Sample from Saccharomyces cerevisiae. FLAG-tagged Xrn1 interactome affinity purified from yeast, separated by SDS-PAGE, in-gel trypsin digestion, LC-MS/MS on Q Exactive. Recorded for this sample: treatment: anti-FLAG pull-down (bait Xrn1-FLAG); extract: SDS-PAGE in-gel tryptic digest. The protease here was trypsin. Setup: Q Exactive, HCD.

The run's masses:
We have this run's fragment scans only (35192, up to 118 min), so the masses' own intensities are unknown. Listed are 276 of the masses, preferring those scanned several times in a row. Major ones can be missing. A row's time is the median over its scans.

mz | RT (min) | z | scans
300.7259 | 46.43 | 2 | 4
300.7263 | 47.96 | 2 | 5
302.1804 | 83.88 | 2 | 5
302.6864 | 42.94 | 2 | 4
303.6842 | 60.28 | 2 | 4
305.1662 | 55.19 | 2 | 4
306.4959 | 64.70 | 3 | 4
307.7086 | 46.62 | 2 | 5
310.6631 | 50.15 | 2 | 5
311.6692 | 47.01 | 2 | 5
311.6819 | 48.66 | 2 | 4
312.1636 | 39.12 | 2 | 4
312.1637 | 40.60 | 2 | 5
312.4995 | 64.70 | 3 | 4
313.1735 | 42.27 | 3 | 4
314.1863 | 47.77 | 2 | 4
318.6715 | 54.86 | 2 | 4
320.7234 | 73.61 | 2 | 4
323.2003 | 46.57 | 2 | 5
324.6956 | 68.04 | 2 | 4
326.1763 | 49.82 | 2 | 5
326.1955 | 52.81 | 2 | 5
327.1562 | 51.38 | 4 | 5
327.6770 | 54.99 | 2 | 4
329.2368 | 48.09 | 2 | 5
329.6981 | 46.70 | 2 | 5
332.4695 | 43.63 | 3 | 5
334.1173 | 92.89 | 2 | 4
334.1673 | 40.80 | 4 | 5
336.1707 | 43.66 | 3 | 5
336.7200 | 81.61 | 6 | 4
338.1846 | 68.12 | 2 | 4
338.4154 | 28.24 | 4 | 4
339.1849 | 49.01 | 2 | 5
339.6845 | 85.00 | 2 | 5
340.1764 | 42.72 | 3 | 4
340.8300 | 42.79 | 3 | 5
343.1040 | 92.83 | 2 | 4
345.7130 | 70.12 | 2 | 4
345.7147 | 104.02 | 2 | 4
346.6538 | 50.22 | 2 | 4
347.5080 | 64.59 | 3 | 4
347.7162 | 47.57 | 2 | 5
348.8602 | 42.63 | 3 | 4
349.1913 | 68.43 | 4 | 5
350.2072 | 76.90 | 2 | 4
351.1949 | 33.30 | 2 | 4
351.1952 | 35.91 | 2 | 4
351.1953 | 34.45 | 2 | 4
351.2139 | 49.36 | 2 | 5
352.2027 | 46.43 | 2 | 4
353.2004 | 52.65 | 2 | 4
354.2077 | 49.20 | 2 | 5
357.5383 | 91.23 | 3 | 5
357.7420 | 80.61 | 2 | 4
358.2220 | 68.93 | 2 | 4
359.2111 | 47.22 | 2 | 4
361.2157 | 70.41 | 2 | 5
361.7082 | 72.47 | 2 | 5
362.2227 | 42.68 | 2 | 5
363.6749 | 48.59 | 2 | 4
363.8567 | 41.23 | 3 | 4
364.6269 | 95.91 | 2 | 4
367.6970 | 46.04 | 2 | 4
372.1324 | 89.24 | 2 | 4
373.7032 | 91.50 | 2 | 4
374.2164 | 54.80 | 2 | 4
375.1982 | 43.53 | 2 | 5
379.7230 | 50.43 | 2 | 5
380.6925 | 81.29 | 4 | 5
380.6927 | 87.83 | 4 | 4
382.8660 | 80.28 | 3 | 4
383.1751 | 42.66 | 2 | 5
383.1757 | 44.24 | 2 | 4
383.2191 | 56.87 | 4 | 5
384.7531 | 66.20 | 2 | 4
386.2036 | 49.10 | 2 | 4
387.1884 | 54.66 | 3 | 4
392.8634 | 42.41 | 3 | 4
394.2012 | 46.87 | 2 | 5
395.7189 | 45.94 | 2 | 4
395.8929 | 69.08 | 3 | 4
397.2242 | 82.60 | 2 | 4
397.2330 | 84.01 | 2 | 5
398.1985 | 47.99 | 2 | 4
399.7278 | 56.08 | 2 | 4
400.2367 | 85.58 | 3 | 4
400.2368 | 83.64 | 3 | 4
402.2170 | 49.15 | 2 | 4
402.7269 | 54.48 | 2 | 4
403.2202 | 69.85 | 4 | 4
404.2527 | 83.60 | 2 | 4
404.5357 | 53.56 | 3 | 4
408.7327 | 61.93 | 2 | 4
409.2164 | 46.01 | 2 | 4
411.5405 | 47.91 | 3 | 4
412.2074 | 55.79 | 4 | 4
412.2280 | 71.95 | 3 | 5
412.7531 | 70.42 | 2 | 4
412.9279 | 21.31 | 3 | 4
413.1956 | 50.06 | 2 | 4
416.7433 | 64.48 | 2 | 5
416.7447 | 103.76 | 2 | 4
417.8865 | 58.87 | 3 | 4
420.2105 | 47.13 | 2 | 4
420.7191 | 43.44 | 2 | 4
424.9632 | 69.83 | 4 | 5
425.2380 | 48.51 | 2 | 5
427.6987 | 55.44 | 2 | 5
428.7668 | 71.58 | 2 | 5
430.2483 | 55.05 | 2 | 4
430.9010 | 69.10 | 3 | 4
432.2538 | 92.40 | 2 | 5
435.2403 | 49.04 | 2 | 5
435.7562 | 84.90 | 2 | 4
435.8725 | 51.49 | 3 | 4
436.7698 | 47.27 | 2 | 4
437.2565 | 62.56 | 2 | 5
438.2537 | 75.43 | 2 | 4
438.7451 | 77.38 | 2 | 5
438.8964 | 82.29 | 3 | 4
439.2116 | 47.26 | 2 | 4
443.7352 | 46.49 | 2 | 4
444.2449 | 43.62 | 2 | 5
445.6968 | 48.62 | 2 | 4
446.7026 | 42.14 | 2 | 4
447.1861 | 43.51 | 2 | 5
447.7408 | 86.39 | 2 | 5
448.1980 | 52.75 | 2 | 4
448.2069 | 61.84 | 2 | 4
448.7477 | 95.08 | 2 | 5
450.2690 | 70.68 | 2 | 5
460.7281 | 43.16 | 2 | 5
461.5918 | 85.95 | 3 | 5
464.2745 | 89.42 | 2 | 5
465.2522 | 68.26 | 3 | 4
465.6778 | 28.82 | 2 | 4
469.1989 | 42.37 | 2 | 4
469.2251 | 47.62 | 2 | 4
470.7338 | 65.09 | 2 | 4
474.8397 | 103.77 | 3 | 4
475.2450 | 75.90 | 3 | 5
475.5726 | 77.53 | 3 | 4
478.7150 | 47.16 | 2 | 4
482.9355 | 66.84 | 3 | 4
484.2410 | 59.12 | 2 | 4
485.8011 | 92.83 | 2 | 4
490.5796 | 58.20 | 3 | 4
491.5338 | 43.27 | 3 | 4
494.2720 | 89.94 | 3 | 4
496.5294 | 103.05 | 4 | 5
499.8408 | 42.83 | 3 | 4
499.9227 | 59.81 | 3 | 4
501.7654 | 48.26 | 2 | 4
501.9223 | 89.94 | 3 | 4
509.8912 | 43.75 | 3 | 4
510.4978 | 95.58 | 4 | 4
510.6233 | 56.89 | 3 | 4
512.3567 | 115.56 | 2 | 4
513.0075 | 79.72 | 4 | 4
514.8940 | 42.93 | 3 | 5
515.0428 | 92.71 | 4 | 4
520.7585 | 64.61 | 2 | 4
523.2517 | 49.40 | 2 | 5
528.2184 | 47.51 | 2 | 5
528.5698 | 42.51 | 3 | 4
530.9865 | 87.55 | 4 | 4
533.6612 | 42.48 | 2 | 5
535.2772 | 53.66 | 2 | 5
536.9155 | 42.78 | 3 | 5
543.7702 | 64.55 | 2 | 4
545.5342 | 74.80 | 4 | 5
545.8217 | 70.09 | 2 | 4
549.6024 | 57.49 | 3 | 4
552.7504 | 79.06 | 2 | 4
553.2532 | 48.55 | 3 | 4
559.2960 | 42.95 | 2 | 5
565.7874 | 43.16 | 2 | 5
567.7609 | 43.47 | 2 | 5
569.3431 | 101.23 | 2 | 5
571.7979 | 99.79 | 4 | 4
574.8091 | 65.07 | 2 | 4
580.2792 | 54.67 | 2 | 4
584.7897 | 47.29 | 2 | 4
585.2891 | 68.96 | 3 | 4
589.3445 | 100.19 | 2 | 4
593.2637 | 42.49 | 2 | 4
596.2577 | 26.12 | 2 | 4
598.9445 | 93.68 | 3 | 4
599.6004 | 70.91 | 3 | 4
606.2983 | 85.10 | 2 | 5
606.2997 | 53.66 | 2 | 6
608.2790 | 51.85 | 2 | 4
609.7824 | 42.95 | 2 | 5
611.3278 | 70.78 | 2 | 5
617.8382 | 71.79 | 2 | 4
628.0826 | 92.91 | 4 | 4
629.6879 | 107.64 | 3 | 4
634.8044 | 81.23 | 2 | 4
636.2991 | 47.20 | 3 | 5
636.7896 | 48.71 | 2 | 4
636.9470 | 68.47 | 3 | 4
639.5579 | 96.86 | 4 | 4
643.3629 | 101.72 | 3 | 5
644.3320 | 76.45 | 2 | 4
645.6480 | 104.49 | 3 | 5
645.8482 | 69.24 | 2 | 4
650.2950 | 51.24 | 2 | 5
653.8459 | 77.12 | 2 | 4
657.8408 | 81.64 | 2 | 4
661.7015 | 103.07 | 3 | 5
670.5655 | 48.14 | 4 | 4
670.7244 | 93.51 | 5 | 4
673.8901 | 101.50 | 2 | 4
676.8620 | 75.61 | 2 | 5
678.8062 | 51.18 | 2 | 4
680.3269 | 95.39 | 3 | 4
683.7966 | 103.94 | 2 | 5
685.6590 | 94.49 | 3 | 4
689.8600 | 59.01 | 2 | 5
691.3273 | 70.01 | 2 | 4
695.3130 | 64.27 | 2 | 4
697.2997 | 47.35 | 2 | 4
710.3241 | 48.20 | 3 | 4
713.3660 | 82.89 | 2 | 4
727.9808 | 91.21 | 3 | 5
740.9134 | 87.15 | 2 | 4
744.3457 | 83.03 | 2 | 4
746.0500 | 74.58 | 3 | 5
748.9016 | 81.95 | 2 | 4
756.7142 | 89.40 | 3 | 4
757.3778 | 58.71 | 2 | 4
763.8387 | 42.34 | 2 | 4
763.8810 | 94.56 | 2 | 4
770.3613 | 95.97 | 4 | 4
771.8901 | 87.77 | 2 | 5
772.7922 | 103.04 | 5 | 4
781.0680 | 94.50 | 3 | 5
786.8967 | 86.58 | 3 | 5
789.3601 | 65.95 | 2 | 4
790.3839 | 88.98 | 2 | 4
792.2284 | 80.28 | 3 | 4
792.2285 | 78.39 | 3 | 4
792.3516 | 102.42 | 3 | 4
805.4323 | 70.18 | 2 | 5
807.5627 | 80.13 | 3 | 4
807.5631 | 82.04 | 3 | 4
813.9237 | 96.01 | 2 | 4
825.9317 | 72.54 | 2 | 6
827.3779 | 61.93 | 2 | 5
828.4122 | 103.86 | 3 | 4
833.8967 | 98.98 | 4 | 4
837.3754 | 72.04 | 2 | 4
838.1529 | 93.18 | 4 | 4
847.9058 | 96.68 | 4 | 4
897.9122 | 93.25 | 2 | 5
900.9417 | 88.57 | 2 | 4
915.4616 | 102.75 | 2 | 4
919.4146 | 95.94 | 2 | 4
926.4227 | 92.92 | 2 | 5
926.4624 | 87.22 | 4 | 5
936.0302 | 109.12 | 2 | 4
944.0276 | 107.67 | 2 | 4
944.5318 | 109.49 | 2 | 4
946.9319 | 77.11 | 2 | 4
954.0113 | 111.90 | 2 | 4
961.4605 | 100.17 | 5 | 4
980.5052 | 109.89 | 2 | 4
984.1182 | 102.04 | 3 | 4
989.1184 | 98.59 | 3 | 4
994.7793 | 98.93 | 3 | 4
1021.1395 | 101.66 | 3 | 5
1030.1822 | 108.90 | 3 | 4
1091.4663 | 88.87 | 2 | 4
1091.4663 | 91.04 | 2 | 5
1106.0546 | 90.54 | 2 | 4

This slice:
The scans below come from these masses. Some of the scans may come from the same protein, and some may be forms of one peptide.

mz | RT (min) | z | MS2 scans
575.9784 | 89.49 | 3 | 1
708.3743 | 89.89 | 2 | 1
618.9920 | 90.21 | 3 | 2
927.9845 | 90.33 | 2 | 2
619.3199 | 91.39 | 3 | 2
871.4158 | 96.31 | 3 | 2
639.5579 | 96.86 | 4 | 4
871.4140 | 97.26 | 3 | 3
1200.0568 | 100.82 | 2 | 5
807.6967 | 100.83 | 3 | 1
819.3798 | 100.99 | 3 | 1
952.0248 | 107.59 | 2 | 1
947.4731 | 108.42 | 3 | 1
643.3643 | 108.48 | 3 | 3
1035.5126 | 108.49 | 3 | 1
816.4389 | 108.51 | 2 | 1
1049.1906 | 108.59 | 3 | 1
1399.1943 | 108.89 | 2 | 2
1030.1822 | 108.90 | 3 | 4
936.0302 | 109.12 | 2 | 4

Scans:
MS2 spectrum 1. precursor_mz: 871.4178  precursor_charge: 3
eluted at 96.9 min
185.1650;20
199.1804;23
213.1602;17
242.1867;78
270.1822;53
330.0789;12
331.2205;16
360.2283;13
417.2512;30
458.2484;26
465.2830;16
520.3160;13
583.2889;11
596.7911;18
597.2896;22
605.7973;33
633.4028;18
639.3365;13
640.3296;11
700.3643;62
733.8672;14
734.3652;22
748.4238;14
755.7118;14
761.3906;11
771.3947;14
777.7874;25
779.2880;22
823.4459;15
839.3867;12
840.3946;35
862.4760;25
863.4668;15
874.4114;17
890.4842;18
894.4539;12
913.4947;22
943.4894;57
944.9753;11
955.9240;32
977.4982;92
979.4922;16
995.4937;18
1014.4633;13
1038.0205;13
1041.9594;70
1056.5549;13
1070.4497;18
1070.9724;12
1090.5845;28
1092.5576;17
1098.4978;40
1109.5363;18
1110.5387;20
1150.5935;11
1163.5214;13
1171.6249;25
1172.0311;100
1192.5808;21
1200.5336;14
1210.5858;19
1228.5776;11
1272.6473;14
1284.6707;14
Assigned peaks:
ion	m/z
a(2)	242.1867
b(2)	270.1822
y(2)	331.2205
b(3)	417.2512
y(7)	840.3946
y(17)^2	955.9240
y(19)^2	1041.9594
y(20)^2	1098.4978
y(21)-17^2	1163.5214
y(21)^2	1172.0311
y(22)^2	1228.5776
Shortlist:
1. (cam)-VIFLGDYAYGGETTIDGYSSDRR (very low)
Protein: 5'-3' exoribonuclease 1 (XRN1, P22147), if the peptide is right

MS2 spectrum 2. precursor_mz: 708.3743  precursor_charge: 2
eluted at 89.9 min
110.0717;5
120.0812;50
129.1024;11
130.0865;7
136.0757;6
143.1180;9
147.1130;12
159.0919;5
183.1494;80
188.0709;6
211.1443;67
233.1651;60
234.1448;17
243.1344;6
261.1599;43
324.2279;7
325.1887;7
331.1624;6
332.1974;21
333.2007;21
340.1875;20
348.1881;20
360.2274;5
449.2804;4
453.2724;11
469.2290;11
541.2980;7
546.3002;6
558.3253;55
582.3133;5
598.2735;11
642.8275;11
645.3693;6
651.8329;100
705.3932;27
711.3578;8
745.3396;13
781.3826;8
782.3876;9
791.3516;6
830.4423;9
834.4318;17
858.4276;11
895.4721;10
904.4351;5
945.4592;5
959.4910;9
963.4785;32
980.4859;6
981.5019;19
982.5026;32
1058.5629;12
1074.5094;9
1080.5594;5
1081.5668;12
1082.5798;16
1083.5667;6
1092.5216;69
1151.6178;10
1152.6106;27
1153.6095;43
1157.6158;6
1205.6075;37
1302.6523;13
Assigned peaks:
ion	m/z
F immonium	120.0812
y(1)-18	129.1024
y(1)-17	130.0865
y(1)	147.1130
a(2)	183.1494
b(2)	211.1443
y(2)	234.1448
internal IE	243.1344
b(3)	324.2279
internal PLN	325.1887
y(3)-17	331.1624
internal PIE	340.1875
y(3)	348.1881
b(4)	453.2724
internal PIEE	469.2290
y(5)-17	541.2980
y(5)	558.3253
b(5)	582.3133
internal PIEEE	598.2735
y(11)-18^2	642.8275
y(11)^2	651.8329
y(6)	705.3932
b(6)	711.3578
internal PIEEEF	745.3396
y(7)	834.4318
b(7)	858.4276
y(8)	963.4785
y(9)-18	1074.5094
y(9)	1092.5216
y(10)	1205.6075
y(11)	1302.6523
Shortlist:
1. IPIEEEFPLNSK (high)
Protein: 5'-3' exoribonuclease 1 (XRN1, P22147)

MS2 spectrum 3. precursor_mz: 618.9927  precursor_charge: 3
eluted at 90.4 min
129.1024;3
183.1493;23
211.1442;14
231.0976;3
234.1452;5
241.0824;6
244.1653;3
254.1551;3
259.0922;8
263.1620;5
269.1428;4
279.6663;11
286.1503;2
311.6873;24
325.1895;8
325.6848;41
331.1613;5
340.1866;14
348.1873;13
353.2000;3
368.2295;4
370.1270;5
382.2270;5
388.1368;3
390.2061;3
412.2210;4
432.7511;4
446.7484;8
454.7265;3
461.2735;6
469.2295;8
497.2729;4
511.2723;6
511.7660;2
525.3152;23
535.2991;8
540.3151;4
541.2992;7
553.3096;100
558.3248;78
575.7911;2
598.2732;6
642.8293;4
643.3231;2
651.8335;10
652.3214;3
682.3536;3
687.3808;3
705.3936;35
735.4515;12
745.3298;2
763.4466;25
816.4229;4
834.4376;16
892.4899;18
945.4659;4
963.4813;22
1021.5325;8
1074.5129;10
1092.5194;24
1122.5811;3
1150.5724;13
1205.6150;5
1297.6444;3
Compared with scan 2, the neutral mass is about 439.22 Da heavier. Recurring here: that scan's y(3), y(5), y(6), y(7), y(8), y(9), y(10) and y(11)^2. Shifted by that mass: scan 2's b(3) to 763.4466 (b(7) here), b(4) to 892.4899 (b(8) here), b(5) to 1021.5325 (b(9) here), b(6) to 1150.5724 (b(10) here), b(7) to 1297.6444 (b(11) here).
Assigned peaks:
ion	m/z
y(1)-18	129.1024
internal PI-28	183.1493
internal PI	211.1442
internal EE-28	231.0976
y(2)	234.1452
internal EE-18	241.0824
internal EE	259.0922
y(5)^2	279.6663
b(2)	286.1503
internal PLN	325.1895
b(6)^2	325.6848
y(3)-17	331.1613
internal PIE	340.1866
y(3)	348.1873
y(6)^2	353.2000
internal EEE-18	370.1270
b(7)^2	382.2270
internal EEE	388.1368
internal PLNS	412.2210
b(8)^2	446.7484
y(4)	461.2735
internal PIEE	469.2295
b(9)^2	511.2723
a(5)	525.3152
b(5)-18	535.2991
y(5)-18	540.3151
y(5)-17	541.2992
b(5)	553.3096
y(5)	558.3248
b(10)^2	575.7911
internal PIEEE	598.2732
y(11)-18^2	642.8293
y(11)-17^2	643.3231
y(11)^2	651.8335
y(6)-18	687.3808
y(6)	705.3936
a(7)	735.4515
b(7)	763.4466
y(7)-18	816.4229
y(7)	834.4376
b(8)	892.4899
y(8)-18	945.4659
y(8)	963.4813
b(9)	1021.5325
y(9)-18	1074.5129
y(9)	1092.5194
a(10)	1122.5811
b(10)	1150.5724
y(10)	1205.6150
b(11)	1297.6444
Shortlist:
1. ERGPIPIEEEFPLNSK (high)
Protein: 5'-3' exoribonuclease 1 (XRN1, P22147)

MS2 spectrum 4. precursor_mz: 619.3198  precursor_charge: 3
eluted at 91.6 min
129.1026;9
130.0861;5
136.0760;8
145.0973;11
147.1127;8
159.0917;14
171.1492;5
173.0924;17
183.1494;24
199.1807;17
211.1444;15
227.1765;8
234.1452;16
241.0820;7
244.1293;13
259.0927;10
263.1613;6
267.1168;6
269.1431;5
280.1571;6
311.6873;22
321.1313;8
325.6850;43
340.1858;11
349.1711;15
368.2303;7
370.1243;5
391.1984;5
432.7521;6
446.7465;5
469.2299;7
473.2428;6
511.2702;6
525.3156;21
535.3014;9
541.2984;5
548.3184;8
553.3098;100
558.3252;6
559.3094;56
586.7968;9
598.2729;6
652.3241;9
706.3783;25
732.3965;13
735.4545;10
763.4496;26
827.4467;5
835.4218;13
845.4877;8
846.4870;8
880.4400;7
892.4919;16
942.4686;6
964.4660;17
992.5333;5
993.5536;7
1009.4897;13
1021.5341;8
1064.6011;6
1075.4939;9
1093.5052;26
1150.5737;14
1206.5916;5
Against scan 3, the neutral mass is about 0.98 Da heavier. The peaks in common include that scan's b(6)^2, b(7), b(8), b(8)^2, b(9), b(9)^2, b(10) and y(2). Moved by the same mass, divided by the ion's charge: scan 3's y(3) to 349.1711, y(5) to 559.3094, y(5)^2 to 280.1571, y(6) to 706.3783, y(7) to 835.4218.
Assigned peaks:
ion	m/z
y(1)-18	129.1026
y(1)-17	130.0861
y(1)	147.1127
internal PI-28	183.1494
internal PI	211.1444
y(2)	234.1452
internal EE-18	241.0820
internal EE	259.0927
y(5)^2	280.1571
b(6)^2	325.6850
internal PIE	340.1858
y(3)	349.1711
b(8)^2	446.7465
internal PIEE	469.2299
internal FPLN(deam)	473.2428
b(9)^2	511.2702
a(5)	525.3156
b(5)-18	535.3014
y(5)-18	541.2984
b(5)	553.3098
y(5)	559.3094
internal PIEEE	598.2729
y(11)^2	652.3241
y(6)	706.3783
a(7)	735.4545
b(7)	763.4496
y(7)	835.4218
b(8)	892.4919
y(8)	964.4660
b(9)	1021.5341
y(9)-18	1075.4939
y(9)	1093.5052
b(10)	1150.5737
y(10)	1206.5916
Shortlist:
1. ERGPIPIEEEFPLN(deam)SK (high)
Protein: 5'-3' exoribonuclease 1 (XRN1, P22147)

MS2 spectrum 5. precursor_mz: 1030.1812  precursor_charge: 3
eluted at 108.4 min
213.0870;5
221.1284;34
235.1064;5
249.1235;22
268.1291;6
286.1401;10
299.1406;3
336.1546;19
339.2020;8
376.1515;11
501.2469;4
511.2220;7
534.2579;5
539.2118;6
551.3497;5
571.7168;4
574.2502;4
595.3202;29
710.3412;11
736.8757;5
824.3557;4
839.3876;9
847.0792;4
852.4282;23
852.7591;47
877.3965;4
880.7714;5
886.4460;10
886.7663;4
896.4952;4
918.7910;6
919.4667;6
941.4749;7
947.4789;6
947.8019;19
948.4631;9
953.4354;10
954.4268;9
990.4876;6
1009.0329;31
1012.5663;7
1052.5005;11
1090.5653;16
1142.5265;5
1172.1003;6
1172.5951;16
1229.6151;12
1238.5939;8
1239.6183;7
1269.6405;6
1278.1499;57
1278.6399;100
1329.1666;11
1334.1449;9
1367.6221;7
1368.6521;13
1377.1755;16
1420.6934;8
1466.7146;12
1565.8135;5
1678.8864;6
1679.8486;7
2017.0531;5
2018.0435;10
Assigned peaks:
ion	m/z
internal PD	213.0870
a(2)	221.1284
internal FS	235.1064
b(2)	249.1235
internal SPT-18	268.1291
internal SPT	286.1401
b(3)	336.1546
internal PLQ	339.2020
internal PDY	376.1515
b(5)	534.2579
internal PDYY	539.2118
internal PTPDY	574.2502
y(4)	595.3202
y(5)	710.3412
y(6)	839.3876
y(7)	953.4354
y(17)^2	1009.0329
y(8)	1052.5005
y(18)^2	1090.5653
y(19)^2	1172.1003
y(19)^2+i	1172.5951
y(20)^2	1229.6151
y(10)	1238.5939
y(21)-17^2	1269.6405
y(21)^2	1278.1499
y(11)	1367.6221
y(23)-17^2	1368.6521
y(23)^2	1377.1755
y(24)^2	1420.6934
y(12)	1466.7146
y(14)	1678.8864
y(17)	2017.0531
y(17)+i	2018.0435
Shortlist:
1. TFSPTPDYYPLQLVVESVVNEDERYK (high)
Protein: 5'-3' exoribonuclease 1 (XRN1, P22147)

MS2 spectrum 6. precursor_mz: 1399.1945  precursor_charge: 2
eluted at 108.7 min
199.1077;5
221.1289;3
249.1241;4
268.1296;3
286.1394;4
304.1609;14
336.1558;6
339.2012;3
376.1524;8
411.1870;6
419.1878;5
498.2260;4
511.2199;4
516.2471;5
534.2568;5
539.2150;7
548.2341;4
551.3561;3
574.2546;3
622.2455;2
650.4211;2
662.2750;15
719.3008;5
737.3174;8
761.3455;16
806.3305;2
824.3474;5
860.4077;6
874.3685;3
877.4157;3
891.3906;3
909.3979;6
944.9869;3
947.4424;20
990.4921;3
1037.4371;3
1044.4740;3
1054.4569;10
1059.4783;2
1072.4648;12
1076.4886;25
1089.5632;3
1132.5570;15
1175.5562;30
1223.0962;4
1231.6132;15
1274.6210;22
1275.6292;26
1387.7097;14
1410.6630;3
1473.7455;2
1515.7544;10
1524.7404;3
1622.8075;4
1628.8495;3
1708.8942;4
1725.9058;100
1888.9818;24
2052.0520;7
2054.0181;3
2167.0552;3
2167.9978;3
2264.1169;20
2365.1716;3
Compared with scan 5, this peptide measures about 291.15 Da lighter. Shared peaks include that scan's b(2), b(3) and b(5). Shifted by that mass: that scan's y(5) to 419.1878 (y(3) here), y(6) to 548.2341 (y(4) here), y(7) to 662.2750 (y(5) here), y(8) to 761.3455 (y(6) here), y(10) to 947.4424 (y(8) here).
Assigned peaks:
ion	m/z
internal PT	199.1077
a(2)	221.1289
b(2)	249.1241
internal SPT-18	268.1296
internal SPT	286.1394
y(2)	304.1609
b(3)	336.1558
internal PLQ	339.2012
internal PDY	376.1524
internal PTPD	411.1870
y(3)	419.1878
b(5)-18	516.2471
b(5)	534.2568
internal PDYY	539.2150
y(4)	548.2341
internal PLQLV	551.3561
internal PTPDY	574.2546
internal PLQLVV	650.4211
y(5)	662.2750
internal PTPDYY	737.3174
y(6)	761.3455
y(7)	860.4077
b(8)-18	891.3906
b(8)	909.3979
y(16)^2	944.9869
y(8)	947.4424
a(9)	1044.4740
b(9)-18	1054.4569
b(9)	1072.4648
y(9)	1076.4886
y(19)^2	1132.5570
y(10)	1175.5562
y(21)-17^2	1223.0962
y(21)^2	1231.6132
y(11)	1274.6210
y(11)+i	1275.6292
y(12)	1387.7097
b(12)	1410.6630
y(13)	1515.7544
b(14)	1622.8075
y(14)	1628.8495
y(15)-17	1708.8942
y(15)	1725.9058
y(16)	1888.9818
y(17)	2052.0520
y(18)	2167.0552
y(19)	2264.1169
y(20)	2365.1716
Shortlist:
1. TFSPTPDYYPLQLVVESVVNEDER (fairly high)
Protein: 5'-3' exoribonuclease 1 (XRN1, P22147)

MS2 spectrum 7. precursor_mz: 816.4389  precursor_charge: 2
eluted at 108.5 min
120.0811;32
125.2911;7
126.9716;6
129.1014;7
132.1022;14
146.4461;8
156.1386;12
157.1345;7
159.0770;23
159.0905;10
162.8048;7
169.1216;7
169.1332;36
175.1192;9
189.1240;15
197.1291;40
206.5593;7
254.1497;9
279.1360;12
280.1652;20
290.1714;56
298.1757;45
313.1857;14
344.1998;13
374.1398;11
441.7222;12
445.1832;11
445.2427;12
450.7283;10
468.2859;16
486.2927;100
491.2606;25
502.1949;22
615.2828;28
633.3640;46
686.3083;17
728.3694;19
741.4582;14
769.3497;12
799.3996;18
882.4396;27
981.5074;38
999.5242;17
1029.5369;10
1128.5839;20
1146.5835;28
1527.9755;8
Assigned peaks:
ion	m/z
F immonium	120.0811
y(1)	132.1022
internal TG	159.0770
internal PV-28	169.1332
y(2)	189.1240
internal PV	197.1291
internal PVT-18	280.1652
y(3)	290.1714
internal PVT	298.1757
internal VFP	344.1998
internal PM(ox)E	374.1398
internal TVFP	445.2427
y(5)-18	468.2859
y(5)	486.2927
b(6)	615.2828
y(6)	633.3640
b(7)	728.3694
b(8)	799.3996
b(9)-18	882.4396
b(10)-18	981.5074
b(10)	999.5242
b(11)-18	1128.5839
b(11)	1146.5835
Shortlist:
1. IGPM(ox)EAIATVFPVTGL (high)
Protein: 5'-3' exoribonuclease 1 (XRN1, P22147)

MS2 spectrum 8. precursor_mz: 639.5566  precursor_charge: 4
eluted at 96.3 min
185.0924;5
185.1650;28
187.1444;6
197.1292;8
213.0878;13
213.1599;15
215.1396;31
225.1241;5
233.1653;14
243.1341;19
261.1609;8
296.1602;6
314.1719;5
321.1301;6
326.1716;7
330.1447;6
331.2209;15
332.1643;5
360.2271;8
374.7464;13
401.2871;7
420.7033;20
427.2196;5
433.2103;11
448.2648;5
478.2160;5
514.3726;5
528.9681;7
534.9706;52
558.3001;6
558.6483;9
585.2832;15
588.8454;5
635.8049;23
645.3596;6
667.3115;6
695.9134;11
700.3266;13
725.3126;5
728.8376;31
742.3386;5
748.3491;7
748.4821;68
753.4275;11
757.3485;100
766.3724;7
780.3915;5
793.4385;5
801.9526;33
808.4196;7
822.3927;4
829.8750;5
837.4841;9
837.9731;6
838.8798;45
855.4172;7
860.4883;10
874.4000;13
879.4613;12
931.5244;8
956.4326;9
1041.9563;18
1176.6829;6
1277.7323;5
Assigned peaks:
ion	m/z
a(2)	185.1650
internal TI-28	187.1444
internal TI-18	197.1292
b(2)	213.1599
internal TI	215.1396
internal IF-28	233.1653
internal IF	261.1609
y(2)	331.2209
b(3)	360.2271
y(7)^2	420.7033
internal FLGD	433.2103
y(8)^2	478.2160
y(10)^2	585.2832
y(11)^2	635.8049
b(6)	645.3596
y(12)^2	700.3266
y(13)^2	728.8376
y(14)-18^2	748.3491
y(14)^2	757.3485
b(7)	808.4196
y(7)-18	822.3927
y(15)-18^2	829.8750
y(15)^2	838.8798
y(16)^2	874.4000
b(8)	879.4613
y(19)^2	1041.9563
Shortlist:
1. VIFLGDYAYGGETTIDGYSSDRR (high)
Protein: 5'-3' exoribonuclease 1 (XRN1, P22147)

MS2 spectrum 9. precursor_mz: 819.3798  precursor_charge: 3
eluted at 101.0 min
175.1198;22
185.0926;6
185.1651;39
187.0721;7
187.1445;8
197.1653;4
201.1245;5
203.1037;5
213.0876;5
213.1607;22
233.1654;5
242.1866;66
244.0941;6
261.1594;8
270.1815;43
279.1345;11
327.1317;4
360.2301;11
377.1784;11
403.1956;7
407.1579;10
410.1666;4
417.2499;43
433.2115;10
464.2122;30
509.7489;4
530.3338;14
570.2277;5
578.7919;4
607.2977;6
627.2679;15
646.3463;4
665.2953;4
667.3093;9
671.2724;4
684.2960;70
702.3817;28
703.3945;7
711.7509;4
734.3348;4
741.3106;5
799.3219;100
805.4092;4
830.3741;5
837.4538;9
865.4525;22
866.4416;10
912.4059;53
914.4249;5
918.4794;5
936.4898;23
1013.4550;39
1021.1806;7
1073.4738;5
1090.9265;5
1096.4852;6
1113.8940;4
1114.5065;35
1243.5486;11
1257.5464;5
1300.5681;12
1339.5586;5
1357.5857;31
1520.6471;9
Assigned peaks:
ion	m/z
y(1)	175.1198
internal TT-18	185.0926
internal GE	187.0721
internal TT	203.1037
internal IF-28	233.1654
a(2)	242.1866
internal GGE	244.0941
internal IF	261.1594
b(2)	270.1815
y(3)	377.1784
internal GDYA	407.1579
b(3)	417.2499
internal FLGD	433.2115
y(4)	464.2122
b(4)	530.3338
y(5)	627.2679
y(6)	684.2960
b(6)	702.3817
y(7)	799.3219
a(7)	837.4538
b(7)	865.4525
y(8)	912.4059
b(8)-18	918.4794
b(8)	936.4898
y(9)	1013.4550
y(10)-18	1096.4852
y(10)	1114.5065
y(11)	1243.5486
y(12)	1300.5681
y(13)	1357.5857
y(14)	1520.6471
Shortlist:
1. (cam)-VIFLGDYAYGGETTIDGYSSDR (medium)
Protein: 5'-3' exoribonuclease 1 (XRN1, P22147), if the peptide is right

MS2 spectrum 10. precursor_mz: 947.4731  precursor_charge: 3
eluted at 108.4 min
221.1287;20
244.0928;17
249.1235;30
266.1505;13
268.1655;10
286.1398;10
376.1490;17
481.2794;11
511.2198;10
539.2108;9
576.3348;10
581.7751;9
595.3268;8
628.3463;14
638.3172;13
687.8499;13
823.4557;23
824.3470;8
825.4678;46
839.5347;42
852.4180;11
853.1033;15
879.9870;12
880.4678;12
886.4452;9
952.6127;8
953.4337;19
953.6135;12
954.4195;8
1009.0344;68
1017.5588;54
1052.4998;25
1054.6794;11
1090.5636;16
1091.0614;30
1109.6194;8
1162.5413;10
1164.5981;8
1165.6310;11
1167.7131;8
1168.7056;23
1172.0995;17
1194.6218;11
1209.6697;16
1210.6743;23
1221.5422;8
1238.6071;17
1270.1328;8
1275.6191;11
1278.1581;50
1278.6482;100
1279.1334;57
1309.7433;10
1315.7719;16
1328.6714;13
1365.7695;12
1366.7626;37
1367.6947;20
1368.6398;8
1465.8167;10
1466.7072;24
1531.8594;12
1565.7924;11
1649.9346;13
Compared with scan 5, the neutral mass is about 248.12 Da lighter. The peaks in common include scan 5's y(7), y(8), y(10), y(12), y(17)^2, y(18)^2, y(19)^2 and y(21)^2. Shifted by that mass: scan 5's b(5) to 286.1398 (b(3) here).
Assigned peaks:
ion	m/z
b(3)	286.1398
internal PDY	376.1490
internal PDYY	539.2108
y(4)	595.3268
b(7)	824.3470
y(7)	953.4337
y(17)^2	1009.0344
y(8)	1052.4998
y(18)^2	1090.5636
y(18)^2+i	1091.0614
b(10)	1162.5413
y(19)^2	1172.0995
y(10)	1238.6071
b(11)	1275.6191
y(21)^2	1278.1581
y(22)^2	1328.6714
y(12)	1466.7072
y(13)	1565.7924
Shortlist:
1. SPTPDYYPLQLVVESVVNEDERYK (high)
Protein: 5'-3' exoribonuclease 1 (XRN1, P22147)

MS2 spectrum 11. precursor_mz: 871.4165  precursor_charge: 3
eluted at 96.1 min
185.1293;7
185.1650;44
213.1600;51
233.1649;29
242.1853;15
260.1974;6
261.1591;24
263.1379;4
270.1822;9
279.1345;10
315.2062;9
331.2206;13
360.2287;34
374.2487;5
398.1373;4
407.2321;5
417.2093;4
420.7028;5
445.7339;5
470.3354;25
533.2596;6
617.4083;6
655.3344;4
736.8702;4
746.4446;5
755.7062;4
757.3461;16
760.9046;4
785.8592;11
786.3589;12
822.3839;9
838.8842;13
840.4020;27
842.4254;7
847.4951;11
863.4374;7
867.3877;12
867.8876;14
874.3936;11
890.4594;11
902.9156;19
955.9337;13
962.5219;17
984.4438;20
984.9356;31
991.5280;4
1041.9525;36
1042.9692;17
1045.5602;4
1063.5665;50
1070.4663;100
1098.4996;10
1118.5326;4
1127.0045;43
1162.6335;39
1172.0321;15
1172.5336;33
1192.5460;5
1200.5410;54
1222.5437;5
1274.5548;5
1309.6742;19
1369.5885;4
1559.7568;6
Assigned peaks:
ion	m/z
a(2)	185.1650
b(2)	213.1600
internal IF-28	233.1649
internal IF	261.1591
y(2)	331.2206
b(3)	360.2287
y(7)^2	420.7028
y(13)^2	757.3461
y(14)^2	785.8592
y(14)^2+i	786.3589
y(7)-18	822.3839
y(7)	840.4020
y(15)^2	867.3877
y(15)^2+i	867.8876
y(16)^2	902.9156
y(17)^2	984.4438
y(18)^2	1041.9525
y(19)^2	1070.4663
y(20)^2	1127.0045
y(21)^2	1200.5410
Shortlist:
1. VIFLGDYAYGGETTID(cam)GYSSDRR (low)
2. VIFLGDYAYGGE(cam)TTIDGYSSDRR (very low)
Positional isomers that this scan does not fully resolve.
Protein: 5'-3' exoribonuclease 1 (XRN1, P22147), if the peptide is right

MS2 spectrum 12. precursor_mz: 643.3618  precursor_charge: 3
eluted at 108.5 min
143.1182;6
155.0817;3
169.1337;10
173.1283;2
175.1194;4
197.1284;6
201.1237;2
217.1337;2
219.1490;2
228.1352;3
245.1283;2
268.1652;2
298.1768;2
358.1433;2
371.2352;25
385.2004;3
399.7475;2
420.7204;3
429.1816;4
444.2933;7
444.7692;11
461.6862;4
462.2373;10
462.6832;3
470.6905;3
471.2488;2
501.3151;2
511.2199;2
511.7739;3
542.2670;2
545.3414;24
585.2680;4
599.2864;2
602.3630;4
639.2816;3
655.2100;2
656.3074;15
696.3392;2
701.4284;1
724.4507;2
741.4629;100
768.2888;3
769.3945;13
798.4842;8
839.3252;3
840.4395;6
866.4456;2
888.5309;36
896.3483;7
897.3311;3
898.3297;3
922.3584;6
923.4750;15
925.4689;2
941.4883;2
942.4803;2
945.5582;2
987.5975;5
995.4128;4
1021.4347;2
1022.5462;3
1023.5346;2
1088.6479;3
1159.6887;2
Assigned peaks:
ion	m/z
a(1)	143.1182
internal GP	155.0817
internal PV-28	169.1337
internal TV-28	173.1283
y(1)	175.1194
internal PV	197.1284
internal TV	201.1237
internal FP-28	217.1337
b(2)	228.1352
internal FP	245.1283
internal PVT	298.1768
internal PME	358.1433
y(7)^2	371.2352
internal PMEA	429.1816
y(4)	444.2933
y(8)^2	444.7692
internal PMEAI	542.2670
y(5)	545.3414
b(5)	585.2680
b(6)	656.3074
y(7)	741.4629
b(7)	769.3945
y(8)	888.5309
b(9)-18	923.4750
y(9)	987.5975
y(10)	1088.6479
y(11)	1159.6887
Shortlist:
1. (cam)-IGPMEAIATVFPVTGLVR (very low)
2. IGPME(cam)AIATVFPVTGLVR (very low)
3. IGPM(cam)EAIATVFPVTGLVR (very low)
Positional isomers that this scan does not fully resolve.
Protein: 5'-3' exoribonuclease 1 (XRN1, P22147), if the peptide is right

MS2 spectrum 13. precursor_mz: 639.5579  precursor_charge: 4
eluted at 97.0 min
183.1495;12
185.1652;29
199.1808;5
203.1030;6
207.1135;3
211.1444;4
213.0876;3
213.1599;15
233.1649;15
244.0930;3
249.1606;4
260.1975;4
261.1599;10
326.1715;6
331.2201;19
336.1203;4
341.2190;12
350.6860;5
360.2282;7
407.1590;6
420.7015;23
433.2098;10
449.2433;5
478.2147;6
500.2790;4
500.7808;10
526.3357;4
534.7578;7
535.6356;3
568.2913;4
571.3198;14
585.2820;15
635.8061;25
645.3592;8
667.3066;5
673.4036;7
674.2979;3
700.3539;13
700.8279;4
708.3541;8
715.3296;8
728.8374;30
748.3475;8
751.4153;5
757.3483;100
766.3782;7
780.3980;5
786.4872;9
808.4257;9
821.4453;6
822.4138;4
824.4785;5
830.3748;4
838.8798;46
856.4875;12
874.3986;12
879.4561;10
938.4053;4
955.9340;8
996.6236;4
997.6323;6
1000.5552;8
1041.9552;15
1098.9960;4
Same precursor as scan 8. The peaks in common include that scan's y(8)^2, y(10)^2, y(11)^2, y(13)^2, y(14)^2, y(15)^2, y(16)^2 and y(19)^2.
Assigned peaks:
ion	m/z
a(2)	185.1652
internal TT	203.1030
b(2)	213.1599
internal IF-28	233.1649
internal GGE	244.0930
internal IF	261.1599
y(2)	331.2201
internal GDY	336.1203
b(3)	360.2282
internal GDYA	407.1590
y(7)^2	420.7015
internal FLGD	433.2098
y(8)^2	478.2147
y(9)^2	534.7578
y(10)^2	585.2820
y(11)^2	635.8061
b(6)	645.3592
y(13)^2	728.8374
y(14)-18^2	748.3475
y(14)^2	757.3483
b(7)	808.4257
y(15)^2	838.8798
y(16)^2	874.3986
b(8)	879.4561
y(8)-17	938.4053
y(17)^2	955.9340
y(19)^2	1041.9552
Shortlist:
1. VIFLGDYAYGGETTIDGYSSDRR (high)
Protein: 5'-3' exoribonuclease 1 (XRN1, P22147)

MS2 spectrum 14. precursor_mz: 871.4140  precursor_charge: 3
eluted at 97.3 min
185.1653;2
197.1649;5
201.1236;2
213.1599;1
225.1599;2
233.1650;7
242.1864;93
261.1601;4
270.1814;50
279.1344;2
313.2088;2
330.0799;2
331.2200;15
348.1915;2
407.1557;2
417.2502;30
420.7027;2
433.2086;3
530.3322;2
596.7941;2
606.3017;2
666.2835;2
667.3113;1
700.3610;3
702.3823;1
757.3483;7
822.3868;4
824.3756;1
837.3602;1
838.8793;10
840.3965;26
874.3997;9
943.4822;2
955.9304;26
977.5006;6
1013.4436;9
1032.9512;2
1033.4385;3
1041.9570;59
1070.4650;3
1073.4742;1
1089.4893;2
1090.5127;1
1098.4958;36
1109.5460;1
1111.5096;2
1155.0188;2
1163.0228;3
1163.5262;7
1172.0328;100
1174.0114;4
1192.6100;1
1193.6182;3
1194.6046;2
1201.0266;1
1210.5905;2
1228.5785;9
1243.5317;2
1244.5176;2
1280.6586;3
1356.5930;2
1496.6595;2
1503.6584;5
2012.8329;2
Compared with scan 13, the neutral mass is about 57.02 Da heavier. Recurring here: that scan's y(2), y(7)^2, y(14)^2, y(15)^2, y(16)^2, y(17)^2 and y(19)^2. Moved by the same mass: scan 13's b(2) to 270.1814, b(3) to 417.2502, b(6) to 702.3823.
Assigned peaks:
ion	m/z
internal IF-28	233.1650
a(2)	242.1864
internal IF	261.1601
b(2)	270.1814
y(2)-18	313.2088
y(2)	331.2200
internal GDYA	407.1557
b(3)	417.2502
y(7)^2	420.7027
internal FLGD	433.2086
b(4)	530.3322
b(6)	702.3823
y(14)^2	757.3483
y(7)-18	822.3868
y(15)^2	838.8793
y(7)	840.3965
y(16)^2	874.3997
y(17)^2	955.9304
y(18)^2	1013.4436
y(19)-18^2	1032.9512
y(19)-17^2	1033.4385
y(19)^2	1041.9570
y(20)-18^2	1089.4893
y(20)^2	1098.4958
y(21)-18^2	1163.0228
y(21)-17^2	1163.5262
y(21)^2	1172.0328
y(22)^2	1228.5785
y(14)-17	1496.6595
Shortlist:
1. (cam)-VIFLGDYAYGGETTIDGYSSDRR (medium)
Protein: 5'-3' exoribonuclease 1 (XRN1, P22147), if the peptide is right

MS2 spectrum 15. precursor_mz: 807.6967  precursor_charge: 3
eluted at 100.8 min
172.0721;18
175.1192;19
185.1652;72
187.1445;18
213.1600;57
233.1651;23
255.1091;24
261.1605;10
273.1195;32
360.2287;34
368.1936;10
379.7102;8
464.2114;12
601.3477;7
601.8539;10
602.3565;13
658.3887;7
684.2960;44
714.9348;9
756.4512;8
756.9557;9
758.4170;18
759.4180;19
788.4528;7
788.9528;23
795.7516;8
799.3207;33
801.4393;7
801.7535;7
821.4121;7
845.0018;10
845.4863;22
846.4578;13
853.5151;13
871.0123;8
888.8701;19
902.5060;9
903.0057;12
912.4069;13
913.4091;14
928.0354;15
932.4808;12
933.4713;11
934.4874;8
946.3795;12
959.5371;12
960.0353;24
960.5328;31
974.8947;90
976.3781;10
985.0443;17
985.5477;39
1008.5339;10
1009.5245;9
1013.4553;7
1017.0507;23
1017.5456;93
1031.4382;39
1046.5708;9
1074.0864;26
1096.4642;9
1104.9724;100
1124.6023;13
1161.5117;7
Against scan 8, the neutral mass is about 134.13 Da lighter. Shared peaks include that scan's b(2) and b(3). Shifted by that mass, divided by the ion's charge: that scan's y(19)^2 to 974.8947 (y(18)^2 here).
Assigned peaks:
ion	m/z
y(1)	175.1192
a(2)	185.1652
b(2)	213.1600
internal IF-28	233.1651
internal IF	261.1605
y(2)-17	273.1195
b(3)	360.2287
y(4)	464.2114
y(6)	684.2960
y(7)	799.3207
y(16)^2	888.8701
y(8)	912.4069
y(8)+i	913.4091
y(17)^2	946.3795
y(18)^2	974.8947
y(9)	1013.4553
y(19)^2	1031.4382
y(20)-17^2	1096.4642
y(20)^2	1104.9724
y(21)^2	1161.5117
Shortlist:
1. VIFLGDYAYGGETTIDGYSSDR + a sodium ion in place of a proton (+21.982 Da) (site open) (fairly high)
Protein: 5'-3' exoribonuclease 1 (XRN1, P22147)

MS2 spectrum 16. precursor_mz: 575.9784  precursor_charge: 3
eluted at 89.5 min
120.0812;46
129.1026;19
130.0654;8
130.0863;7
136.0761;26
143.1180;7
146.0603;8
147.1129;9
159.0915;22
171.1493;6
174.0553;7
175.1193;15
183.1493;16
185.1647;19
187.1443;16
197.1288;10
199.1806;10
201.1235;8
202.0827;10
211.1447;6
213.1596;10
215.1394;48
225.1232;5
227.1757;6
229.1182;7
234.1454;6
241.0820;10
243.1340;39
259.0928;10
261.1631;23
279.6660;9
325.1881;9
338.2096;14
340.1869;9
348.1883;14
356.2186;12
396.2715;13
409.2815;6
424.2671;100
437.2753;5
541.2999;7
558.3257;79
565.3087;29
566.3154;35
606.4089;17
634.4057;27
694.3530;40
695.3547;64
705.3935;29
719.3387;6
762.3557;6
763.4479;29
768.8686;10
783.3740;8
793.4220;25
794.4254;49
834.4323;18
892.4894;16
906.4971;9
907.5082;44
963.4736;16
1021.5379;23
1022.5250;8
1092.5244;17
Relative to scan 3, this peptide measures about 129.04 Da lighter. Shared peaks include scan 3's y(2), y(3), y(5), y(5)^2, y(6), y(7), y(8) and y(9). Moved by the same mass, divided by the ion's charge: scan 3's b(5) to 424.2671 (b(4) here), b(6)^2 to 261.1631 (b(5)^2 here), b(7) to 634.4057 (b(6) here), b(8) to 763.4479 (b(7) here), b(9) to 892.4894 (b(8) here).
Assigned peaks:
ion	m/z
F immonium	120.0812
y(1)-18	129.1026
y(1)-17	130.0863
y(1)	147.1129
y(2)	234.1454
b(5)^2	261.1631
y(5)^2	279.6660
internal PLN	325.1881
internal PIE	340.1869
y(3)	348.1883
a(4)	396.2715
b(4)	424.2671
y(5)-17	541.2999
y(5)	558.3257
a(6)	606.4089
b(6)	634.4057
y(6)	705.3935
b(7)	763.4479
y(7)	834.4323
b(8)	892.4894
y(8)	963.4736
b(9)	1021.5379
y(9)	1092.5244
Shortlist:
1. RGPIPIEEEFPLNSK (high)
Protein: 5'-3' exoribonuclease 1 (XRN1, P22147)

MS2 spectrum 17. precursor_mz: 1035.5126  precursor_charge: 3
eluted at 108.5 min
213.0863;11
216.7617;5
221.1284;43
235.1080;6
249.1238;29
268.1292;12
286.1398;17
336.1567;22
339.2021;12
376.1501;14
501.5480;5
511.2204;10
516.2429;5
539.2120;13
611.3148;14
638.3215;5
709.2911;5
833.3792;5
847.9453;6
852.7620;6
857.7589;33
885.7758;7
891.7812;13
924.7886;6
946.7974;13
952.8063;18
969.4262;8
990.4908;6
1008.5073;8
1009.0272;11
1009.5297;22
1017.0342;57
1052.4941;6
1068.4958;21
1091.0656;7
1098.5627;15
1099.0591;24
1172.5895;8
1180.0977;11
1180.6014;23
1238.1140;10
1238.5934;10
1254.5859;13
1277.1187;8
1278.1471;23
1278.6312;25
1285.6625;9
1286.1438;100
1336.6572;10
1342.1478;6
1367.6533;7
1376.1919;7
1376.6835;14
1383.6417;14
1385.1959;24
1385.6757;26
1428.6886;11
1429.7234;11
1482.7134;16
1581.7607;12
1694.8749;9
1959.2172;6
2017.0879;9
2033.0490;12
Assigned peaks: nothing assigned
Shortlist: unassigned

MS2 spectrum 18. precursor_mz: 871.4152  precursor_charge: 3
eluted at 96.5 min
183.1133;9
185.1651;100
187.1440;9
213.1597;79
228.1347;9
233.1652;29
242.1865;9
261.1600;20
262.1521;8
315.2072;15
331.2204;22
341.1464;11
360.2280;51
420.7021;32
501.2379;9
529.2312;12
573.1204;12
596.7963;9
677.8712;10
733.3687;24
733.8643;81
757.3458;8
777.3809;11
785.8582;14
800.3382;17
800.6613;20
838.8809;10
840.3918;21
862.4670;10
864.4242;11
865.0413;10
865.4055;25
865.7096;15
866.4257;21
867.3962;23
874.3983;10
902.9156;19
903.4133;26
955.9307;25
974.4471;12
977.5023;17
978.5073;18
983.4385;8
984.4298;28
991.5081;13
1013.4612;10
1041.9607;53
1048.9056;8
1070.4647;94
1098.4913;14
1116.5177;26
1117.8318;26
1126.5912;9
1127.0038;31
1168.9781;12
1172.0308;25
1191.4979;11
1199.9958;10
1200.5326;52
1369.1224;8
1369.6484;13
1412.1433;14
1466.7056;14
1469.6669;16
Assigned peaks:
ion	m/z
a(2)	185.1651
b(2)	213.1597
internal IF-28	233.1652
internal IF	261.1600
y(2)	331.2204
b(3)	360.2280
y(7)^2	420.7021
y(13)^2	757.3458
y(14)^2	785.8582
y(7)	840.3918
p-18^3	865.4055
y(15)^2	867.3962
y(16)^2	902.9156
y(16)^2+i	903.4133
y(17)^2	984.4298
y(18)^2	1041.9607
y(19)^2	1070.4647
y(20)^2	1127.0038
y(21)^2	1200.5326
Shortlist:
1. VIFLGDYAYGGETTID(cam)GYSSDRR (very low)
2. VIFLGDYAYGGE(cam)TTIDGYSSDRR (very low)
3. VIFLGD(cam)YAYGGETTIDGYSSDRR (very low)
Positional isomers that this scan does not fully resolve.
Protein: 5'-3' exoribonuclease 1 (XRN1, P22147), if the peptide is right

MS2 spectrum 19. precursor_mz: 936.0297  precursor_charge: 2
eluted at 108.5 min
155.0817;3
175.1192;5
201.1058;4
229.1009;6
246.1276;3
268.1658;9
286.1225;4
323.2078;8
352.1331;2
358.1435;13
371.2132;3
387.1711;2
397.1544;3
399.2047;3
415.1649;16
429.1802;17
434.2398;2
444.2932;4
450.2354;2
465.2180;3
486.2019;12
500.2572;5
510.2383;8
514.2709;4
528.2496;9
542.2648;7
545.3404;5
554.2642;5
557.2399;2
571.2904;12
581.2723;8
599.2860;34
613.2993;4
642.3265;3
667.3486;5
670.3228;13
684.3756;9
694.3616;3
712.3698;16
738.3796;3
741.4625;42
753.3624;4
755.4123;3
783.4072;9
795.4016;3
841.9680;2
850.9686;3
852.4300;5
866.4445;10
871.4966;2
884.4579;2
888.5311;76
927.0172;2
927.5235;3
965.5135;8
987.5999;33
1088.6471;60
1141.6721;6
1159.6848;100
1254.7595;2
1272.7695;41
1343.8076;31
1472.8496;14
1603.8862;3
Assigned peaks:
ion	m/z
internal GP	155.0817
y(1)	175.1192
internal PM-28	201.1058
internal PM	229.1009
b(3)	268.1658
internal GPM	286.1225
internal PME	358.1435
a(4)	371.2132
b(4)	399.2047
internal GPME	415.1649
internal PMEA	429.1802
y(4)	444.2932
a(5)	500.2572
b(5)-18	510.2383
b(5)	528.2496
internal PMEAI	542.2648
y(5)	545.3404
a(6)	571.2904
b(6)-18	581.2723
b(6)	599.2860
internal PMEAIA	613.2993
a(7)	684.3756
b(7)-18	694.3616
b(7)	712.3698
y(7)	741.4625
a(8)	755.4123
b(8)	783.4072
y(16)-18^2	841.9680
y(16)^2	850.9686
b(9)-18	866.4445
y(8)-17	871.4966
b(9)	884.4579
y(8)	888.5311
p-18^2	927.0172
p-18^2+i	927.5235
b(10)-18	965.5135
y(9)	987.5999
y(10)	1088.6471
y(11)-18	1141.6721
y(11)	1159.6848
y(12)-18	1254.7595
y(12)	1272.7695
y(13)	1343.8076
y(14)	1472.8496
y(15)	1603.8862
Shortlist:
1. IGPMEAIATVFPVTGLVR (high)
Protein: 5'-3' exoribonuclease 1 (XRN1, P22147)

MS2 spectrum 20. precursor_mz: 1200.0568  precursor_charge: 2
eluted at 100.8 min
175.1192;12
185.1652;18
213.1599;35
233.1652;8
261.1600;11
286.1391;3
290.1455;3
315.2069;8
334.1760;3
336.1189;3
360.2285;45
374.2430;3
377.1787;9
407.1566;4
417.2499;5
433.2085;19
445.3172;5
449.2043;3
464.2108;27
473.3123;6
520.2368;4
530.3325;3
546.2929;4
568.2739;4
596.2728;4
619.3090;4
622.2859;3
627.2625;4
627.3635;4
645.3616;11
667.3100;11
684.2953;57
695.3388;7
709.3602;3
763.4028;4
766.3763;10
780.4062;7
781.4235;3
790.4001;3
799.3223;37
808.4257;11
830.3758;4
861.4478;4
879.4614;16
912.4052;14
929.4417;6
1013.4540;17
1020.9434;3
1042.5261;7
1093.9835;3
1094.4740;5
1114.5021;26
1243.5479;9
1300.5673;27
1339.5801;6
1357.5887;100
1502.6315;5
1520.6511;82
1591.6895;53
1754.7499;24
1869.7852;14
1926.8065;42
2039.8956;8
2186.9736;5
Relative to scan 15, the neutral mass is about 21.97 Da lighter. Recurring here: that scan's b(2), b(3), y(1), y(4), y(6), y(7), y(8) and y(9). Shifted by that mass, divided by the ion's charge: that scan's y(20)^2 to 1093.9835.
Assigned peaks:
ion	m/z
y(1)	175.1192
a(2)	185.1652
b(2)	213.1599
internal IF-28	233.1652
internal IF	261.1600
internal LGD	286.1391
y(2)	290.1455
internal GDY	336.1189
b(3)	360.2285
internal IFL	374.2430
y(3)	377.1787
internal GDYA	407.1566
internal FLGD	433.2085
a(4)	445.3172
internal LGDY	449.2043
y(4)	464.2108
b(4)	473.3123
b(5)	530.3325
b(6)	645.3616
y(6)	684.2953
y(7)	799.3223
b(7)	808.4257
b(8)-18	861.4478
b(8)	879.4614
y(8)	912.4052
y(9)	1013.4540
b(9)	1042.5261
y(20)^2	1093.9835
y(10)	1114.5021
y(11)	1243.5479
y(12)	1300.5673
y(13)-18	1339.5801
y(13)	1357.5887
y(14)-18	1502.6315
y(14)	1520.6511
y(15)	1591.6895
y(16)	1754.7499
y(17)	1869.7852
y(18)	1926.8065
y(19)	2039.8956
Shortlist:
1. VIFLGDYAYGGETTIDGYSSDR (high)
Protein: 5'-3' exoribonuclease 1 (XRN1, P22147)

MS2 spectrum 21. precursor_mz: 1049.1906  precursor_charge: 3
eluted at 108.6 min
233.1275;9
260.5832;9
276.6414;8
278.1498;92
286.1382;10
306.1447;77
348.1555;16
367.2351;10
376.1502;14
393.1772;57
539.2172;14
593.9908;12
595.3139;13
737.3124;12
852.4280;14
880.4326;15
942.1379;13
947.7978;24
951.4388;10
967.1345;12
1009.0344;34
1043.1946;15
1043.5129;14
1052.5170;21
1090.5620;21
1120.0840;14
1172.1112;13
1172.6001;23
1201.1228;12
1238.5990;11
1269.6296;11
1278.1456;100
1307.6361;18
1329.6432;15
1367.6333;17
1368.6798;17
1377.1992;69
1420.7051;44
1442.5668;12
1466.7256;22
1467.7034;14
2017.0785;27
Assigned peaks:
ion	m/z
a(2)	278.1498
internal SPT	286.1382
b(2)	306.1447
internal PDY	376.1502
b(3)	393.1772
internal PDYY	539.2172
y(4)	595.3139
internal PTPDYY	737.3124
y(17)^2	1009.0344
p-18^3	1043.1946
p-17^3	1043.5129
y(8)	1052.5170
y(18)^2	1090.5620
y(19)^2	1172.1112
y(10)	1238.5990
y(21)-17^2	1269.6296
y(21)^2	1278.1456
y(11)	1367.6333
y(23)-17^2	1368.6798
y(23)^2	1377.1992
y(24)^2	1420.7051
y(12)	1466.7256
b(12)	1467.7034
y(17)	2017.0785
Shortlist:
1. (cam)-TFSPTPDYYPLQLVVESVVNEDERYK (very low)
Protein: 5'-3' exoribonuclease 1 (XRN1, P22147), if the peptide is right

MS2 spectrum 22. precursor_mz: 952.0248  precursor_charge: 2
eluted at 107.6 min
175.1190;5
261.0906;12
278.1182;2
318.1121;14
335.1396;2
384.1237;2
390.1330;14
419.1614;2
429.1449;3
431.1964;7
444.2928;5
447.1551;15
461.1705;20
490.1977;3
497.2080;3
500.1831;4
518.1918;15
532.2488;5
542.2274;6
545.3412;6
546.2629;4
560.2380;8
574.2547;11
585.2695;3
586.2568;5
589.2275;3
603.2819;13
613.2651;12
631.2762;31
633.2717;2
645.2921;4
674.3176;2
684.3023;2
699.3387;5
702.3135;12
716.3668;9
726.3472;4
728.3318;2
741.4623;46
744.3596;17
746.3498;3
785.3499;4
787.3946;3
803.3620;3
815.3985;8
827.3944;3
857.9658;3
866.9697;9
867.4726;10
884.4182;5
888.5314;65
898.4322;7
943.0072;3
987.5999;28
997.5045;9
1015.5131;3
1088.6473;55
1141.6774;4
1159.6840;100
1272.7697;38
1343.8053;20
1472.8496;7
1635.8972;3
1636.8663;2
Against scan 19, this peptide measures about 31.99 Da heavier. Recurring here: scan 19's y(7), y(8), y(9), y(10), y(11), y(12), y(13) and y(14). Shifted by that mass: scan 19's b(4) to 431.1964, b(5) to 560.2380, b(6) to 631.2762, b(7) to 744.3596, b(8) to 815.3985.
Assigned peaks:
ion	m/z
y(1)	175.1190
internal PM(diox)	261.0906
internal GPM(diox)	318.1121
internal PM(diox)E	390.1330
b(4)	431.1964
y(4)	444.2928
internal GPM(diox)E	447.1551
internal PM(diox)EA	461.1705
b(5)-18	542.2274
y(5)	545.3412
b(5)	560.2380
internal PM(diox)EAI	574.2547
a(6)	603.2819
b(6)-18	613.2651
b(6)	631.2762
internal PM(diox)EAIA	645.2921
a(7)	716.3668
b(7)-18	726.3472
y(7)	741.4623
b(7)	744.3596
b(8)	815.3985
y(16)-18^2	857.9658
y(16)^2	866.9697
y(16)^2+i	867.4726
y(8)	888.5314
b(9)-18	898.4322
y(9)	987.5999
b(10)-18	997.5045
b(10)	1015.5131
y(10)	1088.6473
y(11)-18	1141.6774
y(11)	1159.6840
y(12)	1272.7697
y(13)	1343.8053
y(14)	1472.8496
Shortlist:
1. IGPM(diox)EAIATVFPVTGLVR (fairly high)
Protein: 5'-3' exoribonuclease 1 (XRN1, P22147)

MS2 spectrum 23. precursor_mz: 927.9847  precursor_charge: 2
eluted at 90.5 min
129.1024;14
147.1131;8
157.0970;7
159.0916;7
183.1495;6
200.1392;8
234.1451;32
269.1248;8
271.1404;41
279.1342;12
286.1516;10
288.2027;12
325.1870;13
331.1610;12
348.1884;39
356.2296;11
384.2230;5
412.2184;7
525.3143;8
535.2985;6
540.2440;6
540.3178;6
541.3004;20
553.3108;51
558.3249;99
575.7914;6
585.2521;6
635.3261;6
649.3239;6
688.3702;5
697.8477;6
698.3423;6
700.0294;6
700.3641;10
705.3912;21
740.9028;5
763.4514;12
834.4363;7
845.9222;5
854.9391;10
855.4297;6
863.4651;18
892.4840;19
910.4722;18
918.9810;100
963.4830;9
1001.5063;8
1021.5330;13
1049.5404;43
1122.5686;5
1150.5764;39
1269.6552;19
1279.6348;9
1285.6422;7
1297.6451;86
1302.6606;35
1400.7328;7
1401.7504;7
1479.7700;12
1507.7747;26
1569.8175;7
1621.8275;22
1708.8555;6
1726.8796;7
The same neutral mass as scan 3, in a different charge state and at about the same time. The peaks in common include scan 3's b(10)^2, b(11), y(2), y(3), y(5), y(6), y(7) and y(8).
Assigned peaks:
ion	m/z
y(1)-18	129.1024
y(1)	147.1131
y(2)	234.1451
b(2)-17	269.1248
b(2)	286.1516
internal PLN	325.1870
y(3)-17	331.1610
y(3)	348.1884
internal PLNS	412.2184
a(5)	525.3143
b(5)-18	535.2985
y(5)-18	540.3178
y(5)-17	541.3004
b(5)	553.3108
y(5)	558.3249
b(10)^2	575.7914
b(11)^2	649.3239
y(6)-17	688.3702
b(12)^2	697.8477
y(6)	705.3912
b(7)	763.4514
y(7)	834.4363
b(15)-18^2	845.9222
b(15)^2	854.9391
y(15)^2	863.4651
b(8)	892.4840
p-18^2	918.9810
y(8)	963.4830
b(9)	1021.5330
b(10)	1150.5764
a(11)	1269.6552
b(11)-18	1279.6348
y(11)-17	1285.6422
b(11)	1297.6451
y(11)	1302.6606
b(13)	1507.7747
y(14)	1569.8175
b(14)	1621.8275
b(15)	1708.8555
Shortlist:
1. ERGPIPIEEEFPLNSK (high)
Protein: 5'-3' exoribonuclease 1 (XRN1, P22147)

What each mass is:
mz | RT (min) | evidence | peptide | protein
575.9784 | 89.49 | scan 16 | RGPIPIEEEFPLNSK | XRN1
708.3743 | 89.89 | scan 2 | IPIEEEFPLNSK | XRN1
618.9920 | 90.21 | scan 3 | ERGPIPIEEEFPLNSK | XRN1
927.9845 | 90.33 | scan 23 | ERGPIPIEEEFPLNSK | XRN1
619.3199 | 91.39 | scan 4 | ERGPIPIEEEFPLN(deam)SK | XRN1
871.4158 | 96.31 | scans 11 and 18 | VIFLGDYAYGGETTID(cam)GYSSDRR (only a guess) | XRN1, if the peptide is right
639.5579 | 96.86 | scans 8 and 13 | VIFLGDYAYGGETTIDGYSSDRR | XRN1
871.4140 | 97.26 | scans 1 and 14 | (cam)-VIFLGDYAYGGETTIDGYSSDRR (uncertain) | XRN1, if the peptide is right
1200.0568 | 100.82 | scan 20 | VIFLGDYAYGGETTIDGYSSDR | XRN1
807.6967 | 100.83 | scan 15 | VIFLGDYAYGGETTIDGYSSDR plus a sodium ion in place of a proton (+21.982 Da), site not determined | XRN1
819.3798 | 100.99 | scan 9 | (cam)-VIFLGDYAYGGETTIDGYSSDR (uncertain) | XRN1, if the peptide is right
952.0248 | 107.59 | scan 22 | IGPM(diox)EAIATVFPVTGLVR | XRN1
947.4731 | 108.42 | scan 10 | SPTPDYYPLQLVVESVVNEDERYK | XRN1
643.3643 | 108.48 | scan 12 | (cam)-IGPMEAIATVFPVTGLVR (only a guess) | XRN1, if the peptide is right
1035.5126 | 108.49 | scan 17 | unlabelled | -
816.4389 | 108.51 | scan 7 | IGPM(ox)EAIATVFPVTGL | XRN1
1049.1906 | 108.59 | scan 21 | (cam)-TFSPTPDYYPLQLVVESVVNEDERYK (only a guess) | XRN1, if the peptide is right
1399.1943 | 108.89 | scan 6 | TFSPTPDYYPLQLVVESVVNEDER | XRN1
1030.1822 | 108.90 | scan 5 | TFSPTPDYYPLQLVVESVVNEDERYK | XRN1
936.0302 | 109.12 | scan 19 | IGPMEAIATVFPVTGLVR | XRN1

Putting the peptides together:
- Scans 2, 3, 4, 5, 6, 7, 8, 10, 13, 15, 16, 19, 20, 22 and 23: 10 peptides of 5'-3' exoribonuclease 1 (XRN1, P22147). These scans cover residues 861-878 and 887-951 of its 1528 residues. Scans 1, 9, 11, 12, 14, 18 and 21 may belong here too.